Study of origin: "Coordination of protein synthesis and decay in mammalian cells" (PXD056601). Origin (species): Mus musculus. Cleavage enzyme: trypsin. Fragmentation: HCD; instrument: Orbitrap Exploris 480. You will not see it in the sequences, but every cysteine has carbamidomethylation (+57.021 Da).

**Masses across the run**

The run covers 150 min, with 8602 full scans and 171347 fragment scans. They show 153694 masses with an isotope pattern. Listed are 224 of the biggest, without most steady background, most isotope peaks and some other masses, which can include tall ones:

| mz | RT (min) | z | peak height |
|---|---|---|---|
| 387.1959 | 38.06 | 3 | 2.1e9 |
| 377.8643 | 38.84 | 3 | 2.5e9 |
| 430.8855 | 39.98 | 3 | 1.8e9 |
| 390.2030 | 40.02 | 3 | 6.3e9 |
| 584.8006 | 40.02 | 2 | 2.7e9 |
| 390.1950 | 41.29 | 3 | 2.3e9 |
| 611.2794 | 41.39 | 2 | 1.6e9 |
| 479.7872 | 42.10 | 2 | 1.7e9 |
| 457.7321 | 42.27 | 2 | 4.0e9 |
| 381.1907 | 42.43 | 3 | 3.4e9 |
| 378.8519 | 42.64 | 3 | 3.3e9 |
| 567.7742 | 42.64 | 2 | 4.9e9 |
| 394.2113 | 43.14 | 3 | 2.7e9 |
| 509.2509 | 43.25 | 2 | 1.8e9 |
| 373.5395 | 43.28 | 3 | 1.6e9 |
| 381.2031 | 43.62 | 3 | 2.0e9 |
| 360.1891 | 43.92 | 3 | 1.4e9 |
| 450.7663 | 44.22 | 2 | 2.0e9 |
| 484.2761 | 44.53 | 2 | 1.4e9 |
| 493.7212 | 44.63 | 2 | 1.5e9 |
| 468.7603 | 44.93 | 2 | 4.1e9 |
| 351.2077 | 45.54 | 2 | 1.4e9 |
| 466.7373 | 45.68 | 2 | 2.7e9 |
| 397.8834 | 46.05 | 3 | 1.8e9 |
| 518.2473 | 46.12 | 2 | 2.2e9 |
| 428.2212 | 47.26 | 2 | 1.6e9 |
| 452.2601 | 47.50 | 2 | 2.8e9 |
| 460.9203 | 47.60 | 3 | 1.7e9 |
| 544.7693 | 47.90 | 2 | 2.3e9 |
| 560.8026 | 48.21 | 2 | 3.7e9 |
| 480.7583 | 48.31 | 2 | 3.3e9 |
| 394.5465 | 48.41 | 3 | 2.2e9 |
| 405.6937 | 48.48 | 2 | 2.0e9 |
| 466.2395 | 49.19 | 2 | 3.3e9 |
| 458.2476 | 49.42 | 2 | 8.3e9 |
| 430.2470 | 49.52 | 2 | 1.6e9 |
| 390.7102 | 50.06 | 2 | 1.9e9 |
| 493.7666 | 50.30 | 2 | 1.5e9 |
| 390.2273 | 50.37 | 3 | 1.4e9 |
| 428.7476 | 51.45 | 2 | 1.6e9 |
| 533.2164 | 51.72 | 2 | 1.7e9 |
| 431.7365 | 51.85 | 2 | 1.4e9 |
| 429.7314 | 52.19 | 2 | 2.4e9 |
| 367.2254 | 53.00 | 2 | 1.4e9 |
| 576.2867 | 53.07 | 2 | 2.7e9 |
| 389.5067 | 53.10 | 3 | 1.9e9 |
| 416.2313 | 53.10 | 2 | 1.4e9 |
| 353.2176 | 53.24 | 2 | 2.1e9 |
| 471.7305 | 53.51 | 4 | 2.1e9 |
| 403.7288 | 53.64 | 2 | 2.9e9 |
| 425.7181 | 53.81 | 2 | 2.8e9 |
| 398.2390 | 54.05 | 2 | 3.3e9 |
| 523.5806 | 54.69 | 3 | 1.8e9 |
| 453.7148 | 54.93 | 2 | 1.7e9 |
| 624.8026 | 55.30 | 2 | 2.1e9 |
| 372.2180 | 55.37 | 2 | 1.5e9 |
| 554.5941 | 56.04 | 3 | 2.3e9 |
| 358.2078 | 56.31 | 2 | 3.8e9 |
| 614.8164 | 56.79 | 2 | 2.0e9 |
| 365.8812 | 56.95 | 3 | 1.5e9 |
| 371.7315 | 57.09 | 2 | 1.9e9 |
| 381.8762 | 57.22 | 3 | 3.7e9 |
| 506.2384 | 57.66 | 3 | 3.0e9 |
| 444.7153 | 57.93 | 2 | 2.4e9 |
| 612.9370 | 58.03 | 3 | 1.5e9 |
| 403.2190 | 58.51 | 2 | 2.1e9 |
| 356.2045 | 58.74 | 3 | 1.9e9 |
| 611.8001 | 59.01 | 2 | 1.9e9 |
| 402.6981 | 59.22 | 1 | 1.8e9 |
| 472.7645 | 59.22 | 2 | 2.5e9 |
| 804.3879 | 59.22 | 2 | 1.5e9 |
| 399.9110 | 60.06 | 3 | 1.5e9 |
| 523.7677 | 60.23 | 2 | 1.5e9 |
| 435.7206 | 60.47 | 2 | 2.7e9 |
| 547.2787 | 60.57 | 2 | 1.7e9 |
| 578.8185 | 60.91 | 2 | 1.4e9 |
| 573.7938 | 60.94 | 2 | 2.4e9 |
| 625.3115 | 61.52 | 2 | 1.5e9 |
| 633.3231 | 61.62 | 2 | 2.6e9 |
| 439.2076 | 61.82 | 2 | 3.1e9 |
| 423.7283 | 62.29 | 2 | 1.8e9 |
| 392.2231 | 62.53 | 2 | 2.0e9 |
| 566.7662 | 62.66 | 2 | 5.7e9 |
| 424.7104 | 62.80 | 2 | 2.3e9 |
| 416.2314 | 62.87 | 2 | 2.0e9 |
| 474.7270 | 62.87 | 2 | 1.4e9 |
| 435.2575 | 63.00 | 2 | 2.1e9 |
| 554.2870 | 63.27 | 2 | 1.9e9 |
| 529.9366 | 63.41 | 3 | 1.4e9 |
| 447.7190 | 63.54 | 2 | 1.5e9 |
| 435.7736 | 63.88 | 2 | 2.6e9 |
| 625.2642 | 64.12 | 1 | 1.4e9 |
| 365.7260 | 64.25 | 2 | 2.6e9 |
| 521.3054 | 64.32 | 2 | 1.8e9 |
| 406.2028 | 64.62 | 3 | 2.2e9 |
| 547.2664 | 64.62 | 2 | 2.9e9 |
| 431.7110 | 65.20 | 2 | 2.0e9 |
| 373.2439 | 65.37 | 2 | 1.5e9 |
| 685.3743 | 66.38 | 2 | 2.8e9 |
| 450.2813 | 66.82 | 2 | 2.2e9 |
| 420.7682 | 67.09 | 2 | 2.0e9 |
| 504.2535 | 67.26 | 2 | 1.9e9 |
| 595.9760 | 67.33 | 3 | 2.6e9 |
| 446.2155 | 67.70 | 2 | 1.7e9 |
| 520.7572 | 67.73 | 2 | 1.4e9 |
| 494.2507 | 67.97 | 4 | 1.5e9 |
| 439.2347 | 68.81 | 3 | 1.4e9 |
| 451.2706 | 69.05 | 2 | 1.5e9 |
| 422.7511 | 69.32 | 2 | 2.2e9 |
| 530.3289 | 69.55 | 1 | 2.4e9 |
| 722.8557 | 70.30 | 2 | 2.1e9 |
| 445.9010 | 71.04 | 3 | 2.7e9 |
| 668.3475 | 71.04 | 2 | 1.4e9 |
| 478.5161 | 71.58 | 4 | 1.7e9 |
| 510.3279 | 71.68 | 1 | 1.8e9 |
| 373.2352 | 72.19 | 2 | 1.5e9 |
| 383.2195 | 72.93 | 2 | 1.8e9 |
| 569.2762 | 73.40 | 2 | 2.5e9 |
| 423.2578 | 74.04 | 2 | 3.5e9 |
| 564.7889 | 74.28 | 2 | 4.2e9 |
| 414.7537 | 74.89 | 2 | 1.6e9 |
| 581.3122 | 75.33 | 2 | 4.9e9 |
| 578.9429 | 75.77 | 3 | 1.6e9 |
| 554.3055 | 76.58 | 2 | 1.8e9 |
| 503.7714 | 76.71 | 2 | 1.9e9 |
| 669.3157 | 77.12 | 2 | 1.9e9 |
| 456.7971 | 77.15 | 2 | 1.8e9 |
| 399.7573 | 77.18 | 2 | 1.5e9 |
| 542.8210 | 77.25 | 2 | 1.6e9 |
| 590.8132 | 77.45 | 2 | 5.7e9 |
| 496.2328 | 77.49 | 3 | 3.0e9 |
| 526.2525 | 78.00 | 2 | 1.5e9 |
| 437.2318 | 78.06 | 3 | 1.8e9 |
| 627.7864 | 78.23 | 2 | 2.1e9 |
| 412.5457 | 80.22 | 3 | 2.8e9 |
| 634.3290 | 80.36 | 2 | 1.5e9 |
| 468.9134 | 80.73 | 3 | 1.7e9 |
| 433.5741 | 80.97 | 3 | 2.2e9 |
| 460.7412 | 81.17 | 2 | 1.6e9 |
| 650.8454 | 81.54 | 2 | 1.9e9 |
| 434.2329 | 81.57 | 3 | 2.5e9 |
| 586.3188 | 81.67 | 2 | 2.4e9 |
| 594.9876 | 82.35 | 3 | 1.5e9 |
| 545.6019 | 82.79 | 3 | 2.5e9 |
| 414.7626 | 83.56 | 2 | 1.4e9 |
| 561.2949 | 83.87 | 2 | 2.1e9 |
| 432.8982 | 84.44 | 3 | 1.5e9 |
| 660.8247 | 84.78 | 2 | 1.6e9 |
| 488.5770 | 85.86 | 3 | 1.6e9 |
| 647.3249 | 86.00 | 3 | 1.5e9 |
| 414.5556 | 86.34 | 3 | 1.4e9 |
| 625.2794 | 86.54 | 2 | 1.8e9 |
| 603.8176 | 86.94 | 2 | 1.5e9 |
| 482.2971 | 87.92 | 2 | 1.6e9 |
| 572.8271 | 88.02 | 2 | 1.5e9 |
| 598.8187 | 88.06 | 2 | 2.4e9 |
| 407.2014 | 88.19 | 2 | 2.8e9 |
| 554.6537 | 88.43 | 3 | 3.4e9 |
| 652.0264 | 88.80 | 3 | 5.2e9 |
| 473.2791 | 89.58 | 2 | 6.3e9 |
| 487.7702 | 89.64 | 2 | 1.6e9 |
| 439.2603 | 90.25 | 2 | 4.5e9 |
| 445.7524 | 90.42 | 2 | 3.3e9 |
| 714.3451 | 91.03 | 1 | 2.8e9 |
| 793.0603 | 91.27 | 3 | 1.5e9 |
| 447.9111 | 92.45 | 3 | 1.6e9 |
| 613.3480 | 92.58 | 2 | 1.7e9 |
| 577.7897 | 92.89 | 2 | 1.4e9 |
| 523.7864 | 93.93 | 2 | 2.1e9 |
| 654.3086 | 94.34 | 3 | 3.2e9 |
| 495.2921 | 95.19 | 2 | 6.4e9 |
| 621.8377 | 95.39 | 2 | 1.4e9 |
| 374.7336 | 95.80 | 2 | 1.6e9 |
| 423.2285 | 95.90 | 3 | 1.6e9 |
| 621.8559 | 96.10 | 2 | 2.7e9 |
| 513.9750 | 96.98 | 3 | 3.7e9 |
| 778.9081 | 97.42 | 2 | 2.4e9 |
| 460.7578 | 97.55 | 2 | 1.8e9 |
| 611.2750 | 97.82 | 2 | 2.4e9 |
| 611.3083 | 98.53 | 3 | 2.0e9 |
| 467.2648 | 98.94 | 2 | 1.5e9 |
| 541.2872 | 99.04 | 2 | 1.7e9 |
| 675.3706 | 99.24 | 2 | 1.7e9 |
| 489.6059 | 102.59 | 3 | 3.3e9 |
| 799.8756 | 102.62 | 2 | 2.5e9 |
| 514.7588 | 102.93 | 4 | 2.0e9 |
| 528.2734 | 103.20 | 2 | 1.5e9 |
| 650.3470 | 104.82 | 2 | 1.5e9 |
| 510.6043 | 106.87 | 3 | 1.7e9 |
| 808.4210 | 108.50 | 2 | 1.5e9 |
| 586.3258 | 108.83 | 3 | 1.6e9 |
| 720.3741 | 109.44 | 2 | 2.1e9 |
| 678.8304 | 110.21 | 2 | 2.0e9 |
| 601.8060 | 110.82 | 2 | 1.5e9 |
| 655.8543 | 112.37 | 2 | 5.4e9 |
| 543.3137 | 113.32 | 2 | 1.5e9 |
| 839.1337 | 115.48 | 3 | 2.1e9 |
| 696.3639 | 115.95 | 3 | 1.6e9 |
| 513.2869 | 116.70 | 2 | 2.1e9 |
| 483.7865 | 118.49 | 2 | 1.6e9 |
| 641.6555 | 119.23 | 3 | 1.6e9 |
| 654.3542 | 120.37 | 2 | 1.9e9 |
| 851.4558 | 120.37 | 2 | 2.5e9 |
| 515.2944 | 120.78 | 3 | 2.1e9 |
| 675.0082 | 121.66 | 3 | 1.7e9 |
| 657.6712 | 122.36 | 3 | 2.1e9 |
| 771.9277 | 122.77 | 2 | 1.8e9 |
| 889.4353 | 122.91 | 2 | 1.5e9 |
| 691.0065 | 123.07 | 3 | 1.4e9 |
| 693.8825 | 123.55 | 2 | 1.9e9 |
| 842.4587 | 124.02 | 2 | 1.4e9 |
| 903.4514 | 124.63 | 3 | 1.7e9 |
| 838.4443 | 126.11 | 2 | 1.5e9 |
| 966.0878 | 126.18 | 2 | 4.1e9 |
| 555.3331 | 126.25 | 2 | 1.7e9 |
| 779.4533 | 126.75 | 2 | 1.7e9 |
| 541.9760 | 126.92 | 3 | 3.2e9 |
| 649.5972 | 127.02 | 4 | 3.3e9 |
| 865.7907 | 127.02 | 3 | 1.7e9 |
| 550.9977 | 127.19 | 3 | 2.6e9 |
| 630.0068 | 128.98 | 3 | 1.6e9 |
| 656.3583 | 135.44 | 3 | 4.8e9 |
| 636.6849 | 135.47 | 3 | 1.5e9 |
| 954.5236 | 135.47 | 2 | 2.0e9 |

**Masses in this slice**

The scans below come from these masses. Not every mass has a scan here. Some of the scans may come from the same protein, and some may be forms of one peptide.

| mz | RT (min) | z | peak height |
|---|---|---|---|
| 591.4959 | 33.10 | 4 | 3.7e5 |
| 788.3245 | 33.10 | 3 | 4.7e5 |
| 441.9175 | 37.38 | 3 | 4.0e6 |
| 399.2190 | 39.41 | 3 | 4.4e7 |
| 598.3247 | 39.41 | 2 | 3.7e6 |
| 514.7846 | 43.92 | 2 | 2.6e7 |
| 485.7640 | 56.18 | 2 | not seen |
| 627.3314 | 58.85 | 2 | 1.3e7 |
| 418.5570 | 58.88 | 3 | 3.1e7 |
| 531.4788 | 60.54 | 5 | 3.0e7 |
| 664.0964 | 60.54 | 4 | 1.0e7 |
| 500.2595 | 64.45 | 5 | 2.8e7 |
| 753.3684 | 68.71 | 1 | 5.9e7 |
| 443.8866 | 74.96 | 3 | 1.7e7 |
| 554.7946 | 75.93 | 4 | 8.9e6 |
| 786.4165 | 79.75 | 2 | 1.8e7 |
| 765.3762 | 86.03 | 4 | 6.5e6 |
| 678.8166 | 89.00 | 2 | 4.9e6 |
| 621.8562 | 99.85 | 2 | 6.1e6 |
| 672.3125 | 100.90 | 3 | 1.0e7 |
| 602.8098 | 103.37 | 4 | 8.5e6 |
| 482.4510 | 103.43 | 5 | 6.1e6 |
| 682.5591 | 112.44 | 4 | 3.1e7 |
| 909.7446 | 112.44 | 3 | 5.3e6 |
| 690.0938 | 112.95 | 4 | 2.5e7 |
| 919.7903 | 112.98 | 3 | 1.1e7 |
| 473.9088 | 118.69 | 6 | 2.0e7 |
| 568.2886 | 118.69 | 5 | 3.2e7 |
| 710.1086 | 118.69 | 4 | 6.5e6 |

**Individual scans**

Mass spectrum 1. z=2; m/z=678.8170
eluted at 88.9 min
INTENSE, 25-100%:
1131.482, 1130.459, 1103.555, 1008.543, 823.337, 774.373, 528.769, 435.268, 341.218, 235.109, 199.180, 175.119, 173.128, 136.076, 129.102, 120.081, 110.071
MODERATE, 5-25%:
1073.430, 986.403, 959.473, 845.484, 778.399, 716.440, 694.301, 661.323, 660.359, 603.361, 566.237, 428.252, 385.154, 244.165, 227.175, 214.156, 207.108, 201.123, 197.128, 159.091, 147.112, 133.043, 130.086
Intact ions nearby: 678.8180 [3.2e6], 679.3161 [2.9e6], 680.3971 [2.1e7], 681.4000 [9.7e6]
ID: LLGSYEQMMER
Certainty: 99%
Could also be: n/a
Fragment assignments: y9 = 1130.459, a2 = 199.180, y1 = 175.119, imm. Y = 136.076, b7-NH3 = 774.373, y6 = 823.337, y5 = 694.301, b2 = 227.175, y4 = 566.237, y8 = 1073.430, y7 = 986.403

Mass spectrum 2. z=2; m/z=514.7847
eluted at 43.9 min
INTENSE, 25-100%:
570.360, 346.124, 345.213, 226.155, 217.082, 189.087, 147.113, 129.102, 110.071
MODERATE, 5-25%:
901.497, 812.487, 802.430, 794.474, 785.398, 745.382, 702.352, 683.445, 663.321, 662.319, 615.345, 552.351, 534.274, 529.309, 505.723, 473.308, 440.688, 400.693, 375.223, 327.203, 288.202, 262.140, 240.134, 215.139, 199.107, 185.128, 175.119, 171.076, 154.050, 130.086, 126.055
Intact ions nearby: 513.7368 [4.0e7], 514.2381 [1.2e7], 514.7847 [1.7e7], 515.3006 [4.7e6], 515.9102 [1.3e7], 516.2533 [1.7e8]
ID: SEEIPKPTK
Certainty: 99%
Could also be: n/a
Fragment assignments: y3 = 345.213, y1-H2O = 129.102, y5 = 570.360, b2 = 217.082, a2 = 189.087, b3 = 346.124, internal-PK = 226.155, y1 = 147.113, y1-NH3 = 130.086, y7 = 812.487, y6 = 683.445, y3-H2O = 327.203, y4 = 473.308, internal-PT = 199.107, y5-H2O = 552.351, y7-H2O = 794.474

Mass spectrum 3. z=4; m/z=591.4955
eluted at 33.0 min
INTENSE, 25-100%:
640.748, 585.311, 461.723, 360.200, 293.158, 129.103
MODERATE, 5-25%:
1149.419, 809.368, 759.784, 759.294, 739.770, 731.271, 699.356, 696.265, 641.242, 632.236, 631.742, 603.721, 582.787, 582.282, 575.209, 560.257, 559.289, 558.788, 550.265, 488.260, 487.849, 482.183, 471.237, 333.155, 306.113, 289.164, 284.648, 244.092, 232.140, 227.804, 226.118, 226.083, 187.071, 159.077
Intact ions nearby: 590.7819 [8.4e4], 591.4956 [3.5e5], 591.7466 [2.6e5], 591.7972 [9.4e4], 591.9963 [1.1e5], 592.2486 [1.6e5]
ID: GEGDHNHDTGEGGQSGENPQQGR
Certainty: 99%
Could also be: n/a
Fragment assignments: y5 = 585.311, y5^2 = 293.158, y3 = 360.200, b14^2 = 696.265, b13^2 = 632.236, y4 = 488.260, y6 = 699.356, y4-NH3 = 471.237, b12^2 = 603.721, b16-H2O^2 = 759.294, b11^2 = 575.209, a2 = 159.077, b16-NH3^2 = 759.784, y2 = 232.140, internal-PQ = 226.118, b3 = 244.092, b3-H2O = 226.083, b11 = 1149.419, b15^2 = 739.770, b9^2 = 482.183, b2 = 187.071, y5-NH3^2 = 284.648, b15-NH3^2 = 731.271

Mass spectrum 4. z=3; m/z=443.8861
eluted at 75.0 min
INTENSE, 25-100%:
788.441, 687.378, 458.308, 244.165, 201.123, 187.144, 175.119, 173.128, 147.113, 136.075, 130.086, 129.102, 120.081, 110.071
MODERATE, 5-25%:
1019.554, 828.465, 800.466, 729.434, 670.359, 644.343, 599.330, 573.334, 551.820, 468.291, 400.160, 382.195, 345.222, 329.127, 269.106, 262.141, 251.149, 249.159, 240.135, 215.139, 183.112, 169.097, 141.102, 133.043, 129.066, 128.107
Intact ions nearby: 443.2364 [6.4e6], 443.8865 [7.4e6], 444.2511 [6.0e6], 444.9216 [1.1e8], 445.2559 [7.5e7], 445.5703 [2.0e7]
ID: CPAAMTVMHLAK
Certainty: 90%
Could also be: n/a
Fragment assignments: y2-NH3 = 201.123, imm. H = 110.071, y1-H2O = 129.102, y1 = 147.113, y1-NH3 = 130.086, a1 = 133.043, y5 = 599.330, internal-PAA = 240.135, b4 = 400.160, b3 = 329.127, y4 = 468.291
Probably mixed in: SLNDLGLR (2+), giving y1 = 175.119, y3 = 345.222, y4 = 458.308, y5 = 573.334, y6 = 687.378

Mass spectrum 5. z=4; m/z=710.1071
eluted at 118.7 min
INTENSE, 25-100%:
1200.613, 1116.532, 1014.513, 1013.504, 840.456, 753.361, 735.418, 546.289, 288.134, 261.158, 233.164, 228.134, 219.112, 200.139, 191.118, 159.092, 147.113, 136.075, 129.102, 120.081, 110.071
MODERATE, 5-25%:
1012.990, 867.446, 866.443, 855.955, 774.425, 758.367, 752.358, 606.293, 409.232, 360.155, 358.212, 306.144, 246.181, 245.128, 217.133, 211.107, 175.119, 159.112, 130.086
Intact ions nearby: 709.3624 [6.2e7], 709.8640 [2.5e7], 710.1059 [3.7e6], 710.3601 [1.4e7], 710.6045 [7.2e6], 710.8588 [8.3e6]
ID: NLDPFLLFDEFKGGKPGGFPDHPHR
Certainty: 90%
Could also be: n/a
Fragment assignments: imm. F = 120.081, a2 = 200.139, y4 = 546.289, imm. H = 110.071, y10 = 1116.532, b2 = 228.134, internal-PFL = 358.212, b2-NH3 = 211.107, y6 = 758.367, y1 = 175.119, y3 = 409.232, y18^2 = 1012.990, internal-DPF = 360.155

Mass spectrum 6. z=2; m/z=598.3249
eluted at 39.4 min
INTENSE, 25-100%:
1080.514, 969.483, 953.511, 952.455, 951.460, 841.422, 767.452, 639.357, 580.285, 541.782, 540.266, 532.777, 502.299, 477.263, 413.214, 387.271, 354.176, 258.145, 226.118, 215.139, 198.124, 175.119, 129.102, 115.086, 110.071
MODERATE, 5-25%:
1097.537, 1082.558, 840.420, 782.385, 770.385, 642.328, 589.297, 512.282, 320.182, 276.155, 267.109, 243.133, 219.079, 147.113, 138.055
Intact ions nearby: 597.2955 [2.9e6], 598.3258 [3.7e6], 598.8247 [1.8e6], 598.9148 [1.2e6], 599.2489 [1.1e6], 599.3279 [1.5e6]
ID: IEGEKHDIVR
Certainty: 99%
Could also be: n/a
Fragment assignments: y5 = 639.357, y8 = 953.511, imm. H = 110.071, y8^2 = 477.263, y9^2 = 541.782, y9-H2O^2 = 532.777, a2 = 215.139, b5-NH3 = 540.266, y6 = 767.452, y1 = 175.119, y3 = 387.271, y4 = 502.299, internal-EK = 258.145, y9 = 1082.558, b2 = 243.133, y5^2 = 320.182

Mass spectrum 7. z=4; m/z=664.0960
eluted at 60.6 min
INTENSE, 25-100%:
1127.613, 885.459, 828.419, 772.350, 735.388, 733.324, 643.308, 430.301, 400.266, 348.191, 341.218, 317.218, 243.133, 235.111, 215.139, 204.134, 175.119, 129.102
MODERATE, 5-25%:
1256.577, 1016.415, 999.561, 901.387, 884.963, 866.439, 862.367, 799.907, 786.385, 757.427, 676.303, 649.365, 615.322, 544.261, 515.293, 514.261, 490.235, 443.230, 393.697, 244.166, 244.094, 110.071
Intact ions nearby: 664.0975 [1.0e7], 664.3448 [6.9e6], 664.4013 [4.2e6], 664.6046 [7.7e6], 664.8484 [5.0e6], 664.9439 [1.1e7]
ID: IEPHHTAVLGEGDAVQLENKDPKR
Certainty: 99%
Could also be: n/a
Fragment assignments: y3 = 400.266, y15^2 = 828.419, internal-VQL = 341.218, b8 = 885.459, b2 = 243.133, y1 = 175.119, y13^2 = 735.388, y9 = 1127.613, y8 = 999.561, y16^2 = 884.963, y6 = 757.427, internal-PHHTA = 544.261, y11^2 = 649.365, imm. H = 110.071, b7^2 = 393.697, b7 = 786.385, b8^2 = 443.230, y4 = 515.293, y14^2 = 799.907, internal-EN = 244.094
Probably mixed in: RLDEEEEDNEGGEWER (3+), giving b4 = 514.261, b5 = 643.308, y5 = 676.303, y6 = 733.324, b6 = 772.350, y7 = 862.367, b7 = 901.387, b8 = 1016.415

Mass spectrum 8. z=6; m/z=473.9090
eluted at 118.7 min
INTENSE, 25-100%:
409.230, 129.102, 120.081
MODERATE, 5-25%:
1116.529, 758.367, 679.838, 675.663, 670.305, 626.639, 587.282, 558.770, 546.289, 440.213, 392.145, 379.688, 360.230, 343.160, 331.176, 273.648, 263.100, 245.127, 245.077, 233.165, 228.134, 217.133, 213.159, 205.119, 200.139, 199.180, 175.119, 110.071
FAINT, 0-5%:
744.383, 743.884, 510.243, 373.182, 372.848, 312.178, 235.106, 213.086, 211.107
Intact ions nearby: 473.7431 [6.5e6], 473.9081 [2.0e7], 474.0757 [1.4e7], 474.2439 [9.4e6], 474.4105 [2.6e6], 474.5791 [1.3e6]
ID: NLDPFLLFDEFKGGKPGGFPDHPHR selected as M+1
Certainty: 99%
Could also be: n/a
Fragment assignments: imm. F = 120.081, y3 = 409.230, y4 = 546.289, y6 = 758.367, imm. H = 110.071, y10^2 = 558.770, y1 = 175.119, b2 = 228.134, y13^2 = 679.838, b4 = 440.213, y17^3 = 626.639, y6^2 = 379.688, y10 = 1116.529, y18^3 = 675.663, internal-PF-CO = 217.133, b3 = 343.160, internal-FD = 263.100, internal-FDE = 392.145, y3^2 = 205.119, a2 = 200.139, internal-DE = 245.077, b5 = 587.282, y4^2 = 273.648, internal-PF = 245.127, b2-NH3 = 211.107, y10^3 iso1 = 373.182, y14^2 iso1 = 744.383, internal-DP = 213.086, y10^3 = 372.848, y9^2 = 510.243, y14^2 = 743.884, internal-FD-CO = 235.106, y2 = 312.178

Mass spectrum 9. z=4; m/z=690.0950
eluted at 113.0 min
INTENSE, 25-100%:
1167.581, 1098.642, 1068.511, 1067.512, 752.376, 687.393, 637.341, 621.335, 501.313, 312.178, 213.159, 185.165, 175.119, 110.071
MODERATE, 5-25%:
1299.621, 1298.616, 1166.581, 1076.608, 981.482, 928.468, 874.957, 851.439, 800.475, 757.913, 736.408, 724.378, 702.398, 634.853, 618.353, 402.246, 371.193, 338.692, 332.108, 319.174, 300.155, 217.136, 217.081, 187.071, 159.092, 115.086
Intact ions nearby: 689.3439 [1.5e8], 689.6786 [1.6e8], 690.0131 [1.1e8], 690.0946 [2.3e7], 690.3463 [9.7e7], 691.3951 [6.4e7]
ID: GILHAEMPCSEEPAHGLQLWVNLR
Certainty: 90%
Could also be: n/a
Fragment assignments: b7 = 752.376, b6 = 621.335, y9 = 1098.642, imm. H = 110.071, y1 = 175.119, y5 = 687.393, y4 = 501.313, y10^2 = 618.353, y12^2 = 702.398, y15^2 = 874.957, imm. W = 159.092, y6 = 800.475, y3 = 402.246, a7 = 724.378, y13-H2O^2 = 757.913
Probably mixed in: IVGELEQMVSEDVPLDHR (3+), giving b2 = 213.159, y2 = 312.178, y5 = 637.341, y6 = 736.408, y7 = 851.439, y9 = 1067.512, y10 = 1166.581

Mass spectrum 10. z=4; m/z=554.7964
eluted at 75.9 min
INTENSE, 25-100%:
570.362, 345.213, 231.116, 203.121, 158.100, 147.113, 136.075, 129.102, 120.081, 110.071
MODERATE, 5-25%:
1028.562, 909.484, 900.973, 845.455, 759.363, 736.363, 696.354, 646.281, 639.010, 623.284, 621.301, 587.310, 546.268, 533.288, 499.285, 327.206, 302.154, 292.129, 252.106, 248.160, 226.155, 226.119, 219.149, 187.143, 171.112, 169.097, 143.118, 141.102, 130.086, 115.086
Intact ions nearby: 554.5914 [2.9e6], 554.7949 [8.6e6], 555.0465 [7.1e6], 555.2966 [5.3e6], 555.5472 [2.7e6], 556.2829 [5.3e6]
Against scan 2, this peptide measures about 1187.60 Da heavier. Shared peaks include scan 2's y1, y3 and y5.
ID: MVAPQYQELKSEEIPKPTK
Certainty: 99%
Could also be: n/a
Fragment assignments: a2 = 203.121, y1-H2O = 129.102, y3 = 345.213, y5 = 570.362, y1 = 147.113, b2 = 231.116, imm. Y = 136.075, internal-PK = 226.155, internal-PQ = 226.119, y1-NH3 = 130.086, y9 = 1028.562, y16^3 = 639.010, y14^2 = 845.455, internal-AP-CO = 141.102, internal-PQYQE = 646.281, internal-PQYQEL = 759.363, internal-VA = 171.112, y15^2 = 909.484, internal-QY = 292.129, internal-QELK = 499.285, y2 = 248.160, b3 = 302.154, y15-NH3^2 = 900.973, internal-VA-CO = 143.118, internal-AP = 169.097, y3-H2O = 327.206

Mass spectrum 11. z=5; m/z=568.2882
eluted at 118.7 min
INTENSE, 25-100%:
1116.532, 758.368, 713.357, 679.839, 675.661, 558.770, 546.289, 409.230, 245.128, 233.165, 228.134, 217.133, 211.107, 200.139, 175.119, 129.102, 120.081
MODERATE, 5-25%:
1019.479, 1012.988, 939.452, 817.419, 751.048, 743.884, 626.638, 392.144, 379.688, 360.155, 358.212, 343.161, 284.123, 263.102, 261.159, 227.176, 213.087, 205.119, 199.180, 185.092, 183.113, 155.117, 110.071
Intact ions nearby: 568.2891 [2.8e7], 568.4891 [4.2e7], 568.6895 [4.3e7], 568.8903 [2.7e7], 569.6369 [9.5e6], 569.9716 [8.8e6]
Same neutral mass as scan 5, in a different charge state and at about the same time. Shared peaks include that scan's b2, y1, y3, y4, y6, y10 and y18^2.
ID: NLDPFLLFDEFKGGKPGGFPDHPHR
Certainty: 99%
Could also be: n/a
Fragment assignments: a2 = 200.139, imm. F = 120.081, y4 = 546.289, y3 = 409.230, b2 = 228.134, y6 = 758.368, internal-PF-CO = 217.133, internal-FL-CO = 233.165, internal-PF = 245.128, y19^3 = 713.357, y10^2 = 558.770, y10 = 1116.532, y18^3 = 675.661, y13^2 = 679.839, b2-NH3 = 211.107, y1 = 175.119, y6^2 = 379.688, internal-DPF = 360.155, internal-FL = 261.159, y18^2 = 1012.988, y17^3 = 626.638, y14^2 = 743.884, internal-DP-CO = 185.092, internal-PFL = 358.212, imm. H = 110.071, internal-LL-CO = 199.180, y17^2 = 939.452, y20^3 = 751.048, internal-DP = 213.087, internal-FDE = 392.144, y15^2 = 817.419, b3 = 343.161, internal-FD = 263.102, y3^2 = 205.119, internal-LL = 227.176, y9 = 1019.479

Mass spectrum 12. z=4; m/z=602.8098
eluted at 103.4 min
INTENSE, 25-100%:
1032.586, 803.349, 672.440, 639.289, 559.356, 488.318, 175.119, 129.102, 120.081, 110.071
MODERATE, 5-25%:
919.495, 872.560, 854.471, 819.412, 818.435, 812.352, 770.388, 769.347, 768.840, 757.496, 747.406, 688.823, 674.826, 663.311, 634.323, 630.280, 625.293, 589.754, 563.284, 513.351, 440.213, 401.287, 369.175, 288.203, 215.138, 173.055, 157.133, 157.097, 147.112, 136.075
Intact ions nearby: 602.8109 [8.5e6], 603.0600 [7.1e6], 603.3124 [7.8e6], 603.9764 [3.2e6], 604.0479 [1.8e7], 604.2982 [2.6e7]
ID: VGTTEKEHEEHVCSILASLLR
Certainty: 99%
Could also be: n/a
Fragment assignments: y5 = 559.356, y6 = 672.440, y4 = 488.318, y1 = 175.119, imm. H = 110.071, a2 = 129.102, b11^2 = 639.289, y9 = 1032.586, b14-H2O^2 = 803.349, y8 = 872.560, b12^2 = 688.823, b14^2 = 812.352, y2 = 288.203, b13^2 iso1 = 769.347, b11-H2O^2 = 630.280, b2 = 157.097, y3 = 401.287, y20^3 = 770.388, b13^2 = 768.840

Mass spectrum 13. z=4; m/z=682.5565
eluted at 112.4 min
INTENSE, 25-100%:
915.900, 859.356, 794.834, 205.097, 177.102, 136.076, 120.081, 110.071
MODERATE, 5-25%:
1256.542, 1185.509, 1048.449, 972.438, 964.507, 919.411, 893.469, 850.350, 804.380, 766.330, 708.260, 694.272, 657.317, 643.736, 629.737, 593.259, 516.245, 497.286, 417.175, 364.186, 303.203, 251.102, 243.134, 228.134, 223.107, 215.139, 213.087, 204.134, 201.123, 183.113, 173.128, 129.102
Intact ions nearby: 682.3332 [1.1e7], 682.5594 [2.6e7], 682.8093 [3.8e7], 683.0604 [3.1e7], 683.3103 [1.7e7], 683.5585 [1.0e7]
ID: GFETVSYLLEGGSMAHEDFCGHVGK
Certainty: 99%
Could also be: n/a
Fragment assignments: a2 = 177.102, imm. F = 120.081, y15^2 = 794.834, imm. Y = 136.076, imm. H = 110.071, y16^2 = 859.356, b2 = 205.097, y17^2 = 915.900, internal-SY-CO = 223.107, internal-SY = 251.102, y10 = 1185.509, y3 = 303.203, internal-TV-CO = 173.128, y16-H2O^2 = 850.350, y9 = 1048.449, y2 = 204.134, y10^2 = 593.259, y1-H2O = 129.102, y14^2 = 766.330, internal-SYL = 364.186, y8 = 919.411, y7 = 804.380, y11 = 1256.542, b4-H2O = 417.175, y5 = 497.286, internal-LE-CO = 215.139, internal-TV-H2O = 183.113, y18^2 = 972.438, internal-TV = 201.123, y6 = 657.317, internal-LE = 243.134, b5-H2O = 516.245

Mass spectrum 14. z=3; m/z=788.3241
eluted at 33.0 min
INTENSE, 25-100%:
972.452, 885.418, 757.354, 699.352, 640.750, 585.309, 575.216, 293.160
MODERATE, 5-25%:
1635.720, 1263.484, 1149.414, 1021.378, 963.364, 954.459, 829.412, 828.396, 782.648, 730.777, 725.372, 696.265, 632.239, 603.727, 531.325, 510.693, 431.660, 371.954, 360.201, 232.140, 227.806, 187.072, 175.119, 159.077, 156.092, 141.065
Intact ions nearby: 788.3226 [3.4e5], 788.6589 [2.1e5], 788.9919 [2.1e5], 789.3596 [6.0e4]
The same neutral mass as scan 3, in a different charge state and at about the same time. Shared peaks include scan 3's b12^2, b13^2, b14^2, y2, y3, y5, y5^2 and y6.
ID: GEGDHNHDTGEGGQSGENPQQGR
Certainty: 99%
Could also be: n/a
Fragment assignments: y5 = 585.309, y9 = 972.452, y8 = 885.418, y6 = 699.352, y5^2 = 293.160, b11^2 = 575.216, y3 = 360.201, b13^2 = 632.239, b2 = 187.072, b14^2 = 696.265, b15-H2O^2 = 730.777, b11 = 1149.414, b12^2 = 603.727, y2 = 232.140, b10^2 = 510.693, y1 = 175.119, y7 = 828.396, b9 = 963.364, b13 = 1263.484, precursor-NH3^3 = 782.648, b8^2 = 431.660, a2 = 159.077

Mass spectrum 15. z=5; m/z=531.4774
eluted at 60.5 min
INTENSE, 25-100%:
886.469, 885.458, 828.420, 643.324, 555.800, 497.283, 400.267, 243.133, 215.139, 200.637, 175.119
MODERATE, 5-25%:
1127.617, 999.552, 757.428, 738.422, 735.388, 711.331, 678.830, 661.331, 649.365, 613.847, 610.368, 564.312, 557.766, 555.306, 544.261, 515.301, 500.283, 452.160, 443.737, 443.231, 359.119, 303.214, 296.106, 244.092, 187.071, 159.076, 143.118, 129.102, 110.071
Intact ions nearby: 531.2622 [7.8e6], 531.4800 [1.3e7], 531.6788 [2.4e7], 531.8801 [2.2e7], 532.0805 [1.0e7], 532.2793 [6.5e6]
The same neutral mass as scan 7, at another charge and at about the same time. Shared peaks include that scan's y1, y3, y6, y8, y9, y11^2, y13^2 and y15^2.
ID: IEPHHTAVLGEGDAVQLENKDPKR
Certainty: 99%
Could also be: n/a
Fragment assignments: y3 = 400.267, y3^2 = 200.637, y4-H2O = 497.283, y9-NH3^2 = 555.800, y1 = 175.119, y15^2 = 828.420, b2 = 243.133, y7 = 886.469, b8 = 885.458, y13^2 = 735.388, y9^2 = 564.312, y8^2 = 500.283, y8 = 999.552, internal-GE = 187.071, internal-PHHTA = 544.261, y6 = 757.428, y9-H2O^2 = 555.306, b13^2 = 678.830, y9 = 1127.617, y11^2 = 649.365, imm. H = 110.071, internal-EN = 244.092, y10^2 = 613.847, y7^2 = 443.737, y2 = 303.214, internal-GE-CO = 159.076, b8^2 = 443.231, internal-GEGD = 359.119

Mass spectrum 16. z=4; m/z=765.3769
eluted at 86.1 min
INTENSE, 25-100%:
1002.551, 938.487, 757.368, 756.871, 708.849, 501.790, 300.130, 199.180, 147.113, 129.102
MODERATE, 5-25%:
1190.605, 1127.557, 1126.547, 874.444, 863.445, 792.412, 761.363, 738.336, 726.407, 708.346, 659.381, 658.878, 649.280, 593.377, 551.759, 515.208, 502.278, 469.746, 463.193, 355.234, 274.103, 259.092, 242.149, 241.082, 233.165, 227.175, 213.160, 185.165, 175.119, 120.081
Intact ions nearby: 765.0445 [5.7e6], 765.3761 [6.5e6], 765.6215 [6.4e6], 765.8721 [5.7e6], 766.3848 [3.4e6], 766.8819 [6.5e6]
ID: LLQIIDRDGEEEEEEEEPLDESSVKK
Certainty: 60%
Could also be: n/a
Fragment assignments: y9 = 1002.551, a2 = 199.180, y1-H2O = 129.102, y1 = 147.113, b2 = 227.175, b3 = 355.234, y7 = 792.412, y6-H2O = 659.381

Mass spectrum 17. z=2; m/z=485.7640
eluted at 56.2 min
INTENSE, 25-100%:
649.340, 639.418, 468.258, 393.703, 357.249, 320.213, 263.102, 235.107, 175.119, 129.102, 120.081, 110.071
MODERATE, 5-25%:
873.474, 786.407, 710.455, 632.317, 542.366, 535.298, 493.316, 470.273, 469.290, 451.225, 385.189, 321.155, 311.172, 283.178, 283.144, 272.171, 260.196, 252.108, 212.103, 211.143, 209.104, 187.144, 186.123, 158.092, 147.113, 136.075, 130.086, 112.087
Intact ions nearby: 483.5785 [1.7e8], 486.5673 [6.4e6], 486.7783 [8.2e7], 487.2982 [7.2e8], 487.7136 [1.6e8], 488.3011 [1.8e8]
ID: LAHNGFVGR
Certainty: 99%
Could also be: n/a
Fragment assignments: y1 = 175.119, imm. H = 110.071, y6 = 649.340, imm. F = 120.081, y7^2 = 393.703, y5 = 535.298, y1-NH3 = 158.092, y7 = 786.407, imm. R-NH3 = 112.087, y6-NH3 = 632.317, y7-NH3^2 = 385.189

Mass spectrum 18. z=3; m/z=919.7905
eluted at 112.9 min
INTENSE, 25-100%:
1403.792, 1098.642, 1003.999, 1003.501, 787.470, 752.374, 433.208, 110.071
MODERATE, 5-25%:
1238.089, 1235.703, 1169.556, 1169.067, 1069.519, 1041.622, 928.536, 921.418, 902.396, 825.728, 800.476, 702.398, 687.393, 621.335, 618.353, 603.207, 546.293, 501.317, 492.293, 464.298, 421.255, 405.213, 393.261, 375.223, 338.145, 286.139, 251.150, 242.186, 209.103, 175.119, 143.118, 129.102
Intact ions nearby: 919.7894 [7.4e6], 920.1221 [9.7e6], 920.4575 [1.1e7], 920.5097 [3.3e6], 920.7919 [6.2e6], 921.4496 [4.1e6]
The same neutral mass as scan 9, in a different charge state and at about the same time. The peaks in common include scan 9's b7, y1, y4, y5, y6, y9, y10^2 and y12^2.
ID: GILHAEMPCSEEPAHGLQLWVNLR
Certainty: 99%
Could also be: n/a
Fragment assignments: imm. H = 110.071, y9 = 1098.642, y17^2 iso1 = 1003.999, y17^2 = 1003.501, y12 = 1403.792, b7 = 752.374, b21-H2O^2 = 1169.556, b6 = 621.335, y10^2 = 618.353, b4 = 421.255, y7 = 928.536, b5 = 492.293, y10 = 1235.703, a4 = 393.261, y5 = 687.393, y12^2 = 702.398, internal-HA = 209.103, y6 = 800.476, y1 = 175.119, internal-PCSEE = 603.207, internal-LH = 251.150, y20^2 = 1169.067, a2 = 143.118, y8 = 1041.622, y4 = 501.317, a5 = 464.298, internal-HAE = 338.145

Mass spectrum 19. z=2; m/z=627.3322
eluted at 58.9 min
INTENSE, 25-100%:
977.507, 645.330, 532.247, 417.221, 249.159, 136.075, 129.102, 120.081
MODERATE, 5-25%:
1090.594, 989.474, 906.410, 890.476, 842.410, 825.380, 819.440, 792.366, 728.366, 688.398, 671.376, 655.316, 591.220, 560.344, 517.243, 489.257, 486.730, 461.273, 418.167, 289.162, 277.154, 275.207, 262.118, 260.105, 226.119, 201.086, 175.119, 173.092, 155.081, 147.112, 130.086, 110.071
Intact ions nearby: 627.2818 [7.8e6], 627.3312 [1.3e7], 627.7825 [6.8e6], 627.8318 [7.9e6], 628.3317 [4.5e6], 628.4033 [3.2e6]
ID: YLSAMQVADKK
Certainty: 99%
Could also be: n/a
Fragment assignments: imm. Y = 136.075, a2 = 249.159, y9 = 977.507, y1-H2O = 129.102, b2 = 277.154, y7 = 819.440, y2 = 275.207, y8 = 890.476, y4 = 461.273, y5 = 560.344, y9^2 = 489.257, y1 = 147.112, y6 = 688.398, internal-MQ = 260.105, y6-NH3 = 671.376, y10 = 1090.594, y1-NH3 = 130.086
Probably mixed in: EAFNM(ox)IDQNR (2+), giving y1 = 175.119, b2 = 201.086, y2 = 289.162, y3 = 417.221, y4 = 532.247, y5 = 645.330, y6 = 792.366, y7 = 906.410

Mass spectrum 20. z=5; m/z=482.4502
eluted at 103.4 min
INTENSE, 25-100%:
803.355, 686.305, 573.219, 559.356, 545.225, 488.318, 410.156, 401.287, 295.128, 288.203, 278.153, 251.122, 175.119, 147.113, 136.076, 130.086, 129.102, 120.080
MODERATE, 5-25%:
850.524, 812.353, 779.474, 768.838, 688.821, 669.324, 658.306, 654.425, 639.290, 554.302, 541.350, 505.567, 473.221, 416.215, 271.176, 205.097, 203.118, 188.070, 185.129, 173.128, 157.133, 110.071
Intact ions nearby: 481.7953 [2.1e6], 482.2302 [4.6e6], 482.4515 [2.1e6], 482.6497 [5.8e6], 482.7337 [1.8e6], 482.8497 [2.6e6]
The same neutral mass as scan 12, at another charge and at about the same time. The peaks in common include scan 12's b12^2, b13^2, b14^2, y1, y2, y3, y4 and y5.
ID: VGTTEKEHEEHVCSILASLLR
Certainty: 90%
Could also be: n/a
Fragment assignments: a2 = 129.102, y4 = 488.318, y2 = 288.203, y5 = 559.356, y3 = 401.287, y1 = 175.119, b14-H2O^2 = 803.355, b11^2 = 639.290, imm. H = 110.071, b14^2 = 812.353, y5-H2O = 541.350, y6-H2O = 654.425, b12^2 = 688.821, b13^2 = 768.838, y2-NH3 = 271.176

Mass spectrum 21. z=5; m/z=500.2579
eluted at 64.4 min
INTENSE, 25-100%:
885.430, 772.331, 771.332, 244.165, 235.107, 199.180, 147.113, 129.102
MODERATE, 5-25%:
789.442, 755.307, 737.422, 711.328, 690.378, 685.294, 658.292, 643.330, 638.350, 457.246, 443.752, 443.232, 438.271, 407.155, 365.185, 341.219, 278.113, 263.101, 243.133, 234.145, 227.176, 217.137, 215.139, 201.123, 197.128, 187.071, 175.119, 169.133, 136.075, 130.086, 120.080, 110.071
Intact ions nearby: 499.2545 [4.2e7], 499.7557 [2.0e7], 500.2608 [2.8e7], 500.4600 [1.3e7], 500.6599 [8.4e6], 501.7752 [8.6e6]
Relative to scan 15, the neutral mass is about 156.10 Da lighter. Recurring here: that scan's b2 and b8^2. Moved by the same mass: that scan's y2 to 147.113 (y1 here), y3 to 244.165 (y2 here).
ID: IEPHHTAVLGEGDAVQLENKDPK
Certainty: 60%
Could also be: n/a
Fragment assignments: y2 = 244.165, y1-H2O = 129.102, y1 = 147.113, a2 = 215.139, b2 = 243.133, y1-NH3 = 130.086, b8^2 = 443.232, imm. H = 110.071

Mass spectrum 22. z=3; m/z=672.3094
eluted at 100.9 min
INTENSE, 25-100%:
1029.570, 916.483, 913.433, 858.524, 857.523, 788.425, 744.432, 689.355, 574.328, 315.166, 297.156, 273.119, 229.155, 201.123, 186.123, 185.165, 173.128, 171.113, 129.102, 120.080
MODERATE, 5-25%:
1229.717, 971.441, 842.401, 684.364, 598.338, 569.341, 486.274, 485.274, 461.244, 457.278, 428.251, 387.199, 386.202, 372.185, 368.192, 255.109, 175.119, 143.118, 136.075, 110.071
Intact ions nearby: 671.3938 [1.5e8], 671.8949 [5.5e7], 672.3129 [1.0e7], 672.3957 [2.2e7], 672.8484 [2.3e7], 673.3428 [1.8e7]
ID: RGEIIDNDMEDEFYLR
Certainty: 90%
Could also be: n/a
Fragment assignments: b8 = 913.433, imm. F = 120.080, y1 = 175.119, y7 = 971.441, y6 = 842.401, b6 = 684.364, imm. Y = 136.075, y4 = 598.338, b5 = 569.341
Probably mixed in: EWLQVDLGTQR (2+), giving y4 = 461.244, y5 = 574.328, y6 = 689.355, y7 = 788.425, y8 = 916.483, y9 = 1029.570

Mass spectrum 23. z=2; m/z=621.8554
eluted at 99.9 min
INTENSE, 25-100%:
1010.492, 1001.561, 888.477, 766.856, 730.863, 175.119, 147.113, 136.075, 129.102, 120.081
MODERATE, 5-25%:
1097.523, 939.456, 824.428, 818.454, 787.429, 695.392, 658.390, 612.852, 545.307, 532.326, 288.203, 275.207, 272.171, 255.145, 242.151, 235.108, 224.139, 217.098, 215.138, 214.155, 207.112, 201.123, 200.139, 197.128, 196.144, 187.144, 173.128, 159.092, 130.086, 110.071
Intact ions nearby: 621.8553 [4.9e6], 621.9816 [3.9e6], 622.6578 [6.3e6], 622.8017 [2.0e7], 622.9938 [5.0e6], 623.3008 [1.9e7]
ID: QLITELQELR
Certainty: 99%
Could also be: n/a
Fragment assignments: y7 = 888.477, y8 = 1001.561, y1 = 175.119, a2 = 214.155, y5 = 658.390, y6 = 787.429, b2-H2O = 224.139, b2 = 242.151, y2 = 288.203, y4 = 545.307, precursor-H2O^2 = 612.852
Probably mixed in: FSADEYFIPR (2+), giving b2 = 235.108, y2 = 272.171, y4 = 532.326, y5 = 695.392, y6 = 824.428, y7 = 939.456, y8 = 1010.492, y9 = 1097.523

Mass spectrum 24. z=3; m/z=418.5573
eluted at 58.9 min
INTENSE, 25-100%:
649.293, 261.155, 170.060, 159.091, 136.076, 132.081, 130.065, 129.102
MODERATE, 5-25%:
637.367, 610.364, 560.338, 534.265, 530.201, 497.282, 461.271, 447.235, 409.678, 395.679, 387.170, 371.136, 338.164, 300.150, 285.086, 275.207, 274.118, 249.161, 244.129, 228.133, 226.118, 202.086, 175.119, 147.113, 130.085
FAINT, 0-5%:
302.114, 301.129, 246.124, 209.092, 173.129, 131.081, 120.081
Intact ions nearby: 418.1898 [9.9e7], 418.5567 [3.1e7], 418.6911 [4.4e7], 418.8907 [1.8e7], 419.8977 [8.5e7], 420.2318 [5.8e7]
The same neutral mass as scan 19, at another charge and at about the same time. The peaks in common include scan 19's y1, y2, y4 and y5.
ID: YLSAMQVADKK
Certainty: 90%
Could also be: n/a
Fragment assignments: y1-H2O = 129.102, imm. Y = 136.076, y1 = 147.113, y1-NH3 = 130.085, a2 = 249.161, y2 = 275.207, y5 = 560.338, y4 = 461.271

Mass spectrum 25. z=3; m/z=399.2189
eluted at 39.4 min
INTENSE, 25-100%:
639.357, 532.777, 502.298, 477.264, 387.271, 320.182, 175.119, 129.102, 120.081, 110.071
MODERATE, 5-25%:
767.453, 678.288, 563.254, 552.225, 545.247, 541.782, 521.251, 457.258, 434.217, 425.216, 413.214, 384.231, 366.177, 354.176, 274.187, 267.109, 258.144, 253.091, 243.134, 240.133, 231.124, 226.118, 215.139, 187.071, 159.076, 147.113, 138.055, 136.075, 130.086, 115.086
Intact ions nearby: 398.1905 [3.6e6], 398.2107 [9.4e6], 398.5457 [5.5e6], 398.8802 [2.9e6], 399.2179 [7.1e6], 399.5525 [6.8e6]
The same neutral mass as scan 6, at another charge and at about the same time. Shared peaks include scan 6's y1, y3, y4, y5, y5^2, y6, y8^2 and y9^2.
ID: IEGEKHDIVR
Certainty: 99%
Could also be: n/a
Fragment assignments: y5 = 639.357, y4 = 502.298, y9-H2O^2 = 532.777, imm. H = 110.071, y1 = 175.119, y8^2 = 477.264, y5^2 = 320.182, y3 = 387.271, y9^2 = 541.782, a2 = 215.139, y6^2 = 384.231, internal-EK-H2O = 240.133, y6 = 767.453, internal-HDI = 366.177, internal-EK = 258.144, y2 = 274.187, b2 = 243.134, internal-HD = 253.091, internal-EG = 187.071, internal-EG-CO = 159.076

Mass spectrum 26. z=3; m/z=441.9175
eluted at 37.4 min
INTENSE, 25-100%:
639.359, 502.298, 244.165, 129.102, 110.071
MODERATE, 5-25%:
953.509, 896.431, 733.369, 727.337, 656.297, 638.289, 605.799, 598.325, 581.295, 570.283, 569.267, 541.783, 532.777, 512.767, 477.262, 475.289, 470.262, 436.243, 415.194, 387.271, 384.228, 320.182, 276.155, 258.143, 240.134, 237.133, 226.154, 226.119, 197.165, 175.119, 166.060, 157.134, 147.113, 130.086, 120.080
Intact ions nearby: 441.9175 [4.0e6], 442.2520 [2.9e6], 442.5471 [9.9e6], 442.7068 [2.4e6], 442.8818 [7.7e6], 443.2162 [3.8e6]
Against scan 6, this peptide measures about 128.10 Da heavier. Recurring here: scan 6's y1, y3, y4, y5, y5^2, y8, y8^2 and y9^2.
ID: KIEGEKHDIVR
Certainty: 99%
Could also be: n/a
Fragment assignments: imm. H = 110.071, y4 = 502.298, y5 = 639.359, y10^2 = 598.325, y9-H2O^2 = 532.777, y5^2 = 320.182, y9^2 = 541.783, y1 = 175.119, y3 = 387.271, y8^2 = 477.262, precursor-NH3^3 = 436.243, y8 = 953.509, y6^2 = 384.228

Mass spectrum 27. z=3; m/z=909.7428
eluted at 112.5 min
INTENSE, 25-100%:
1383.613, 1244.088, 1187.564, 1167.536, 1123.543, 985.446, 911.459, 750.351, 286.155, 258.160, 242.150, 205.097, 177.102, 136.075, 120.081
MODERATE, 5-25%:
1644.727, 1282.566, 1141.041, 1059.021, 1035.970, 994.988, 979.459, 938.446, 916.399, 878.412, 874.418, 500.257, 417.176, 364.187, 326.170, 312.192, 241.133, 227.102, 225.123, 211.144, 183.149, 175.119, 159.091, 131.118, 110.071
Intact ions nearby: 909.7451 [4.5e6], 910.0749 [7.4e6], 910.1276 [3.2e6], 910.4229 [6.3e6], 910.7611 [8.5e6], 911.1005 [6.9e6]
ID: GFETVSYLLEGGSMAHEDFCGHVGK
Certainty: 60%
Could also be: n/a
Fragment assignments: a2 = 177.102, imm. F = 120.081, imm. Y = 136.075, b2 = 205.097, imm. H = 110.071, b4-H2O = 417.176, b19^2 = 1035.970

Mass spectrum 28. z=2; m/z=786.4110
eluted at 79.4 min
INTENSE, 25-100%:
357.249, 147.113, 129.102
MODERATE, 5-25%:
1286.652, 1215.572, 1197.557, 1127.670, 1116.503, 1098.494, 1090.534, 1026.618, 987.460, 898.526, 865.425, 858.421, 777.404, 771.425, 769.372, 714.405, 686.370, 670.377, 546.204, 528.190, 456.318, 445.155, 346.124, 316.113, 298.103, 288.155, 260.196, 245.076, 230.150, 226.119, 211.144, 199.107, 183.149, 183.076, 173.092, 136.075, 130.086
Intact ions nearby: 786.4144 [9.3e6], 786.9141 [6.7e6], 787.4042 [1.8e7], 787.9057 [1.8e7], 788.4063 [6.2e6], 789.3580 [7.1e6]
ID: EADETKLAEEVPLK
Certainty: 99%
Could also be: n/a
Fragment assignments: y3 = 357.249, y1 = 147.113, y1-H2O = 129.102, y8 = 898.526, internal-PL-CO = 183.149, y4 = 456.318, precursor-H2O^2 = 777.404, b11 = 1215.572, y9 = 1026.618, internal-PL = 211.144, y2 = 260.196, y1-NH3 = 130.086, b7-H2O = 769.372, b3-H2O = 298.103, b10 = 1116.503, internal-DE = 245.076, y10 = 1127.670, internal-TK = 230.150, b5-H2O = 528.190, a2 = 173.092, b3 = 316.113, b8 = 858.421, b11-H2O = 1197.557, b10-H2O = 1098.494, b9 = 987.460, y6 = 714.405, b5 = 546.204, b2-H2O = 183.076, b4 = 445.155, y12^2 = 686.370, internal-DET = 346.124

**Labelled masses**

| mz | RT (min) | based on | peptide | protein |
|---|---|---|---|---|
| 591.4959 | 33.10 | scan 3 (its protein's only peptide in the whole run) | GEGDHNHDTGEGGQSGENPQQGR | Smox (rests on one peptide) |
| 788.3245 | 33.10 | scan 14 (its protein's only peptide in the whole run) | GEGDHNHDTGEGGQSGENPQQGR | Smox (rests on one peptide) |
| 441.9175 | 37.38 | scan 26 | KIEGEKHDIVR | Ctnnbl1 |
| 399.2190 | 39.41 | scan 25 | IEGEKHDIVR | Ctnnbl1 |
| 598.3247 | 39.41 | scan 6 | IEGEKHDIVR | Ctnnbl1 |
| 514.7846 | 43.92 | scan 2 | SEEIPKPTK | Pir |
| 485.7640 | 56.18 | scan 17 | LAHNGFVGR | Igf2bp2 |
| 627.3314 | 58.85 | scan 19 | YLSAMQVADKK | Ctnnbl1 |
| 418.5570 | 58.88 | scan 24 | YLSAMQVADKK | Ctnnbl1 |
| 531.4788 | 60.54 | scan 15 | IEPHHTAVLGEGDAVQLENKDPKR | Pir |
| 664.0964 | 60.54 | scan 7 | IEPHHTAVLGEGDAVQLENKDPKR | Pir |
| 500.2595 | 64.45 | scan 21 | IEPHHTAVLGEGDAVQLENKDPK (uncertain) | Pir, if the peptide is right |
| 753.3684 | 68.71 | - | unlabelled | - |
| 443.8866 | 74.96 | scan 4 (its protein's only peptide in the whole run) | CPAAMTVMHLAK | Pcgf2 (rests on one peptide) |
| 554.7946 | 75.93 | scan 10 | MVAPQYQELKSEEIPKPTK | Pir |
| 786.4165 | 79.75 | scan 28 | EADETKLAEEVPLK | Igf2bp2 |
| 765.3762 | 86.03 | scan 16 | LLQIIDRDGEEEEEEEEPLDESSVKK (uncertain) | Ctnnbl1, if the peptide is right |
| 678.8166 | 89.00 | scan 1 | LLGSYEQMMER | Spc24 |
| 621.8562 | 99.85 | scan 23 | QLITELQELR | Spc24 |
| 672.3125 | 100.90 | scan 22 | RGEIIDNDMEDEFYLR | Ctnnbl1 |
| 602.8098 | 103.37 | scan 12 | VGTTEKEHEEHVCSILASLLR | Ctnnbl1 |
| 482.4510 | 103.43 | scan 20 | VGTTEKEHEEHVCSILASLLR | Ctnnbl1 |
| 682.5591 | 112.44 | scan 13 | GFETVSYLLEGGSMAHEDFCGHVGK | Pir |
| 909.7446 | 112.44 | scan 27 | GFETVSYLLEGGSMAHEDFCGHVGK (uncertain) | Pir, if the peptide is right |
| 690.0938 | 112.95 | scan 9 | GILHAEMPCSEEPAHGLQLWVNLR | Pir |
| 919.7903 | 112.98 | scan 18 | GILHAEMPCSEEPAHGLQLWVNLR | Pir |
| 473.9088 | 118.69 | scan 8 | NLDPFLLFDEFKGGKPGGFPDHPHR selected as M+1 | Pir |
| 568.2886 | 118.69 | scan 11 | NLDPFLLFDEFKGGKPGGFPDHPHR | Pir |
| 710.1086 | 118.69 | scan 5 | NLDPFLLFDEFKGGKPGGFPDHPHR | Pir |

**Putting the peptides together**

- Scans 1 and 23: 2 peptides of Kinetochore protein Spc24 (Spc24, Q9D083). These scans cover residues 30-40 and 103-112 of its 201 residues.
- Scans 2, 5, 7, 8, 9, 10, 11, 13, 15 and 18: 6 peptides of Pirin (Pir, Q9D711). These scans cover residues 35-84, 98-121, 126-144 and 212-235 of its 290 residues. Scans 21 and 27 may belong here too.
- Scans 6, 12, 19, 20, 22, 24, 25 and 26: 5 peptides of Beta-catenin-like protein 1 (Ctnnbl1, Q9CWL8). These scans cover residues 396-416 and 448-484 of its 563 residues. Scan 16 may belong here too.
- Scans 17 and 28: 2 peptides of Insulin-like growth factor 2 mRNA-binding protein 2 (Igf2bp2, Q5SF07). These scans cover residues 258-271 and 273-281 of its 592 residues.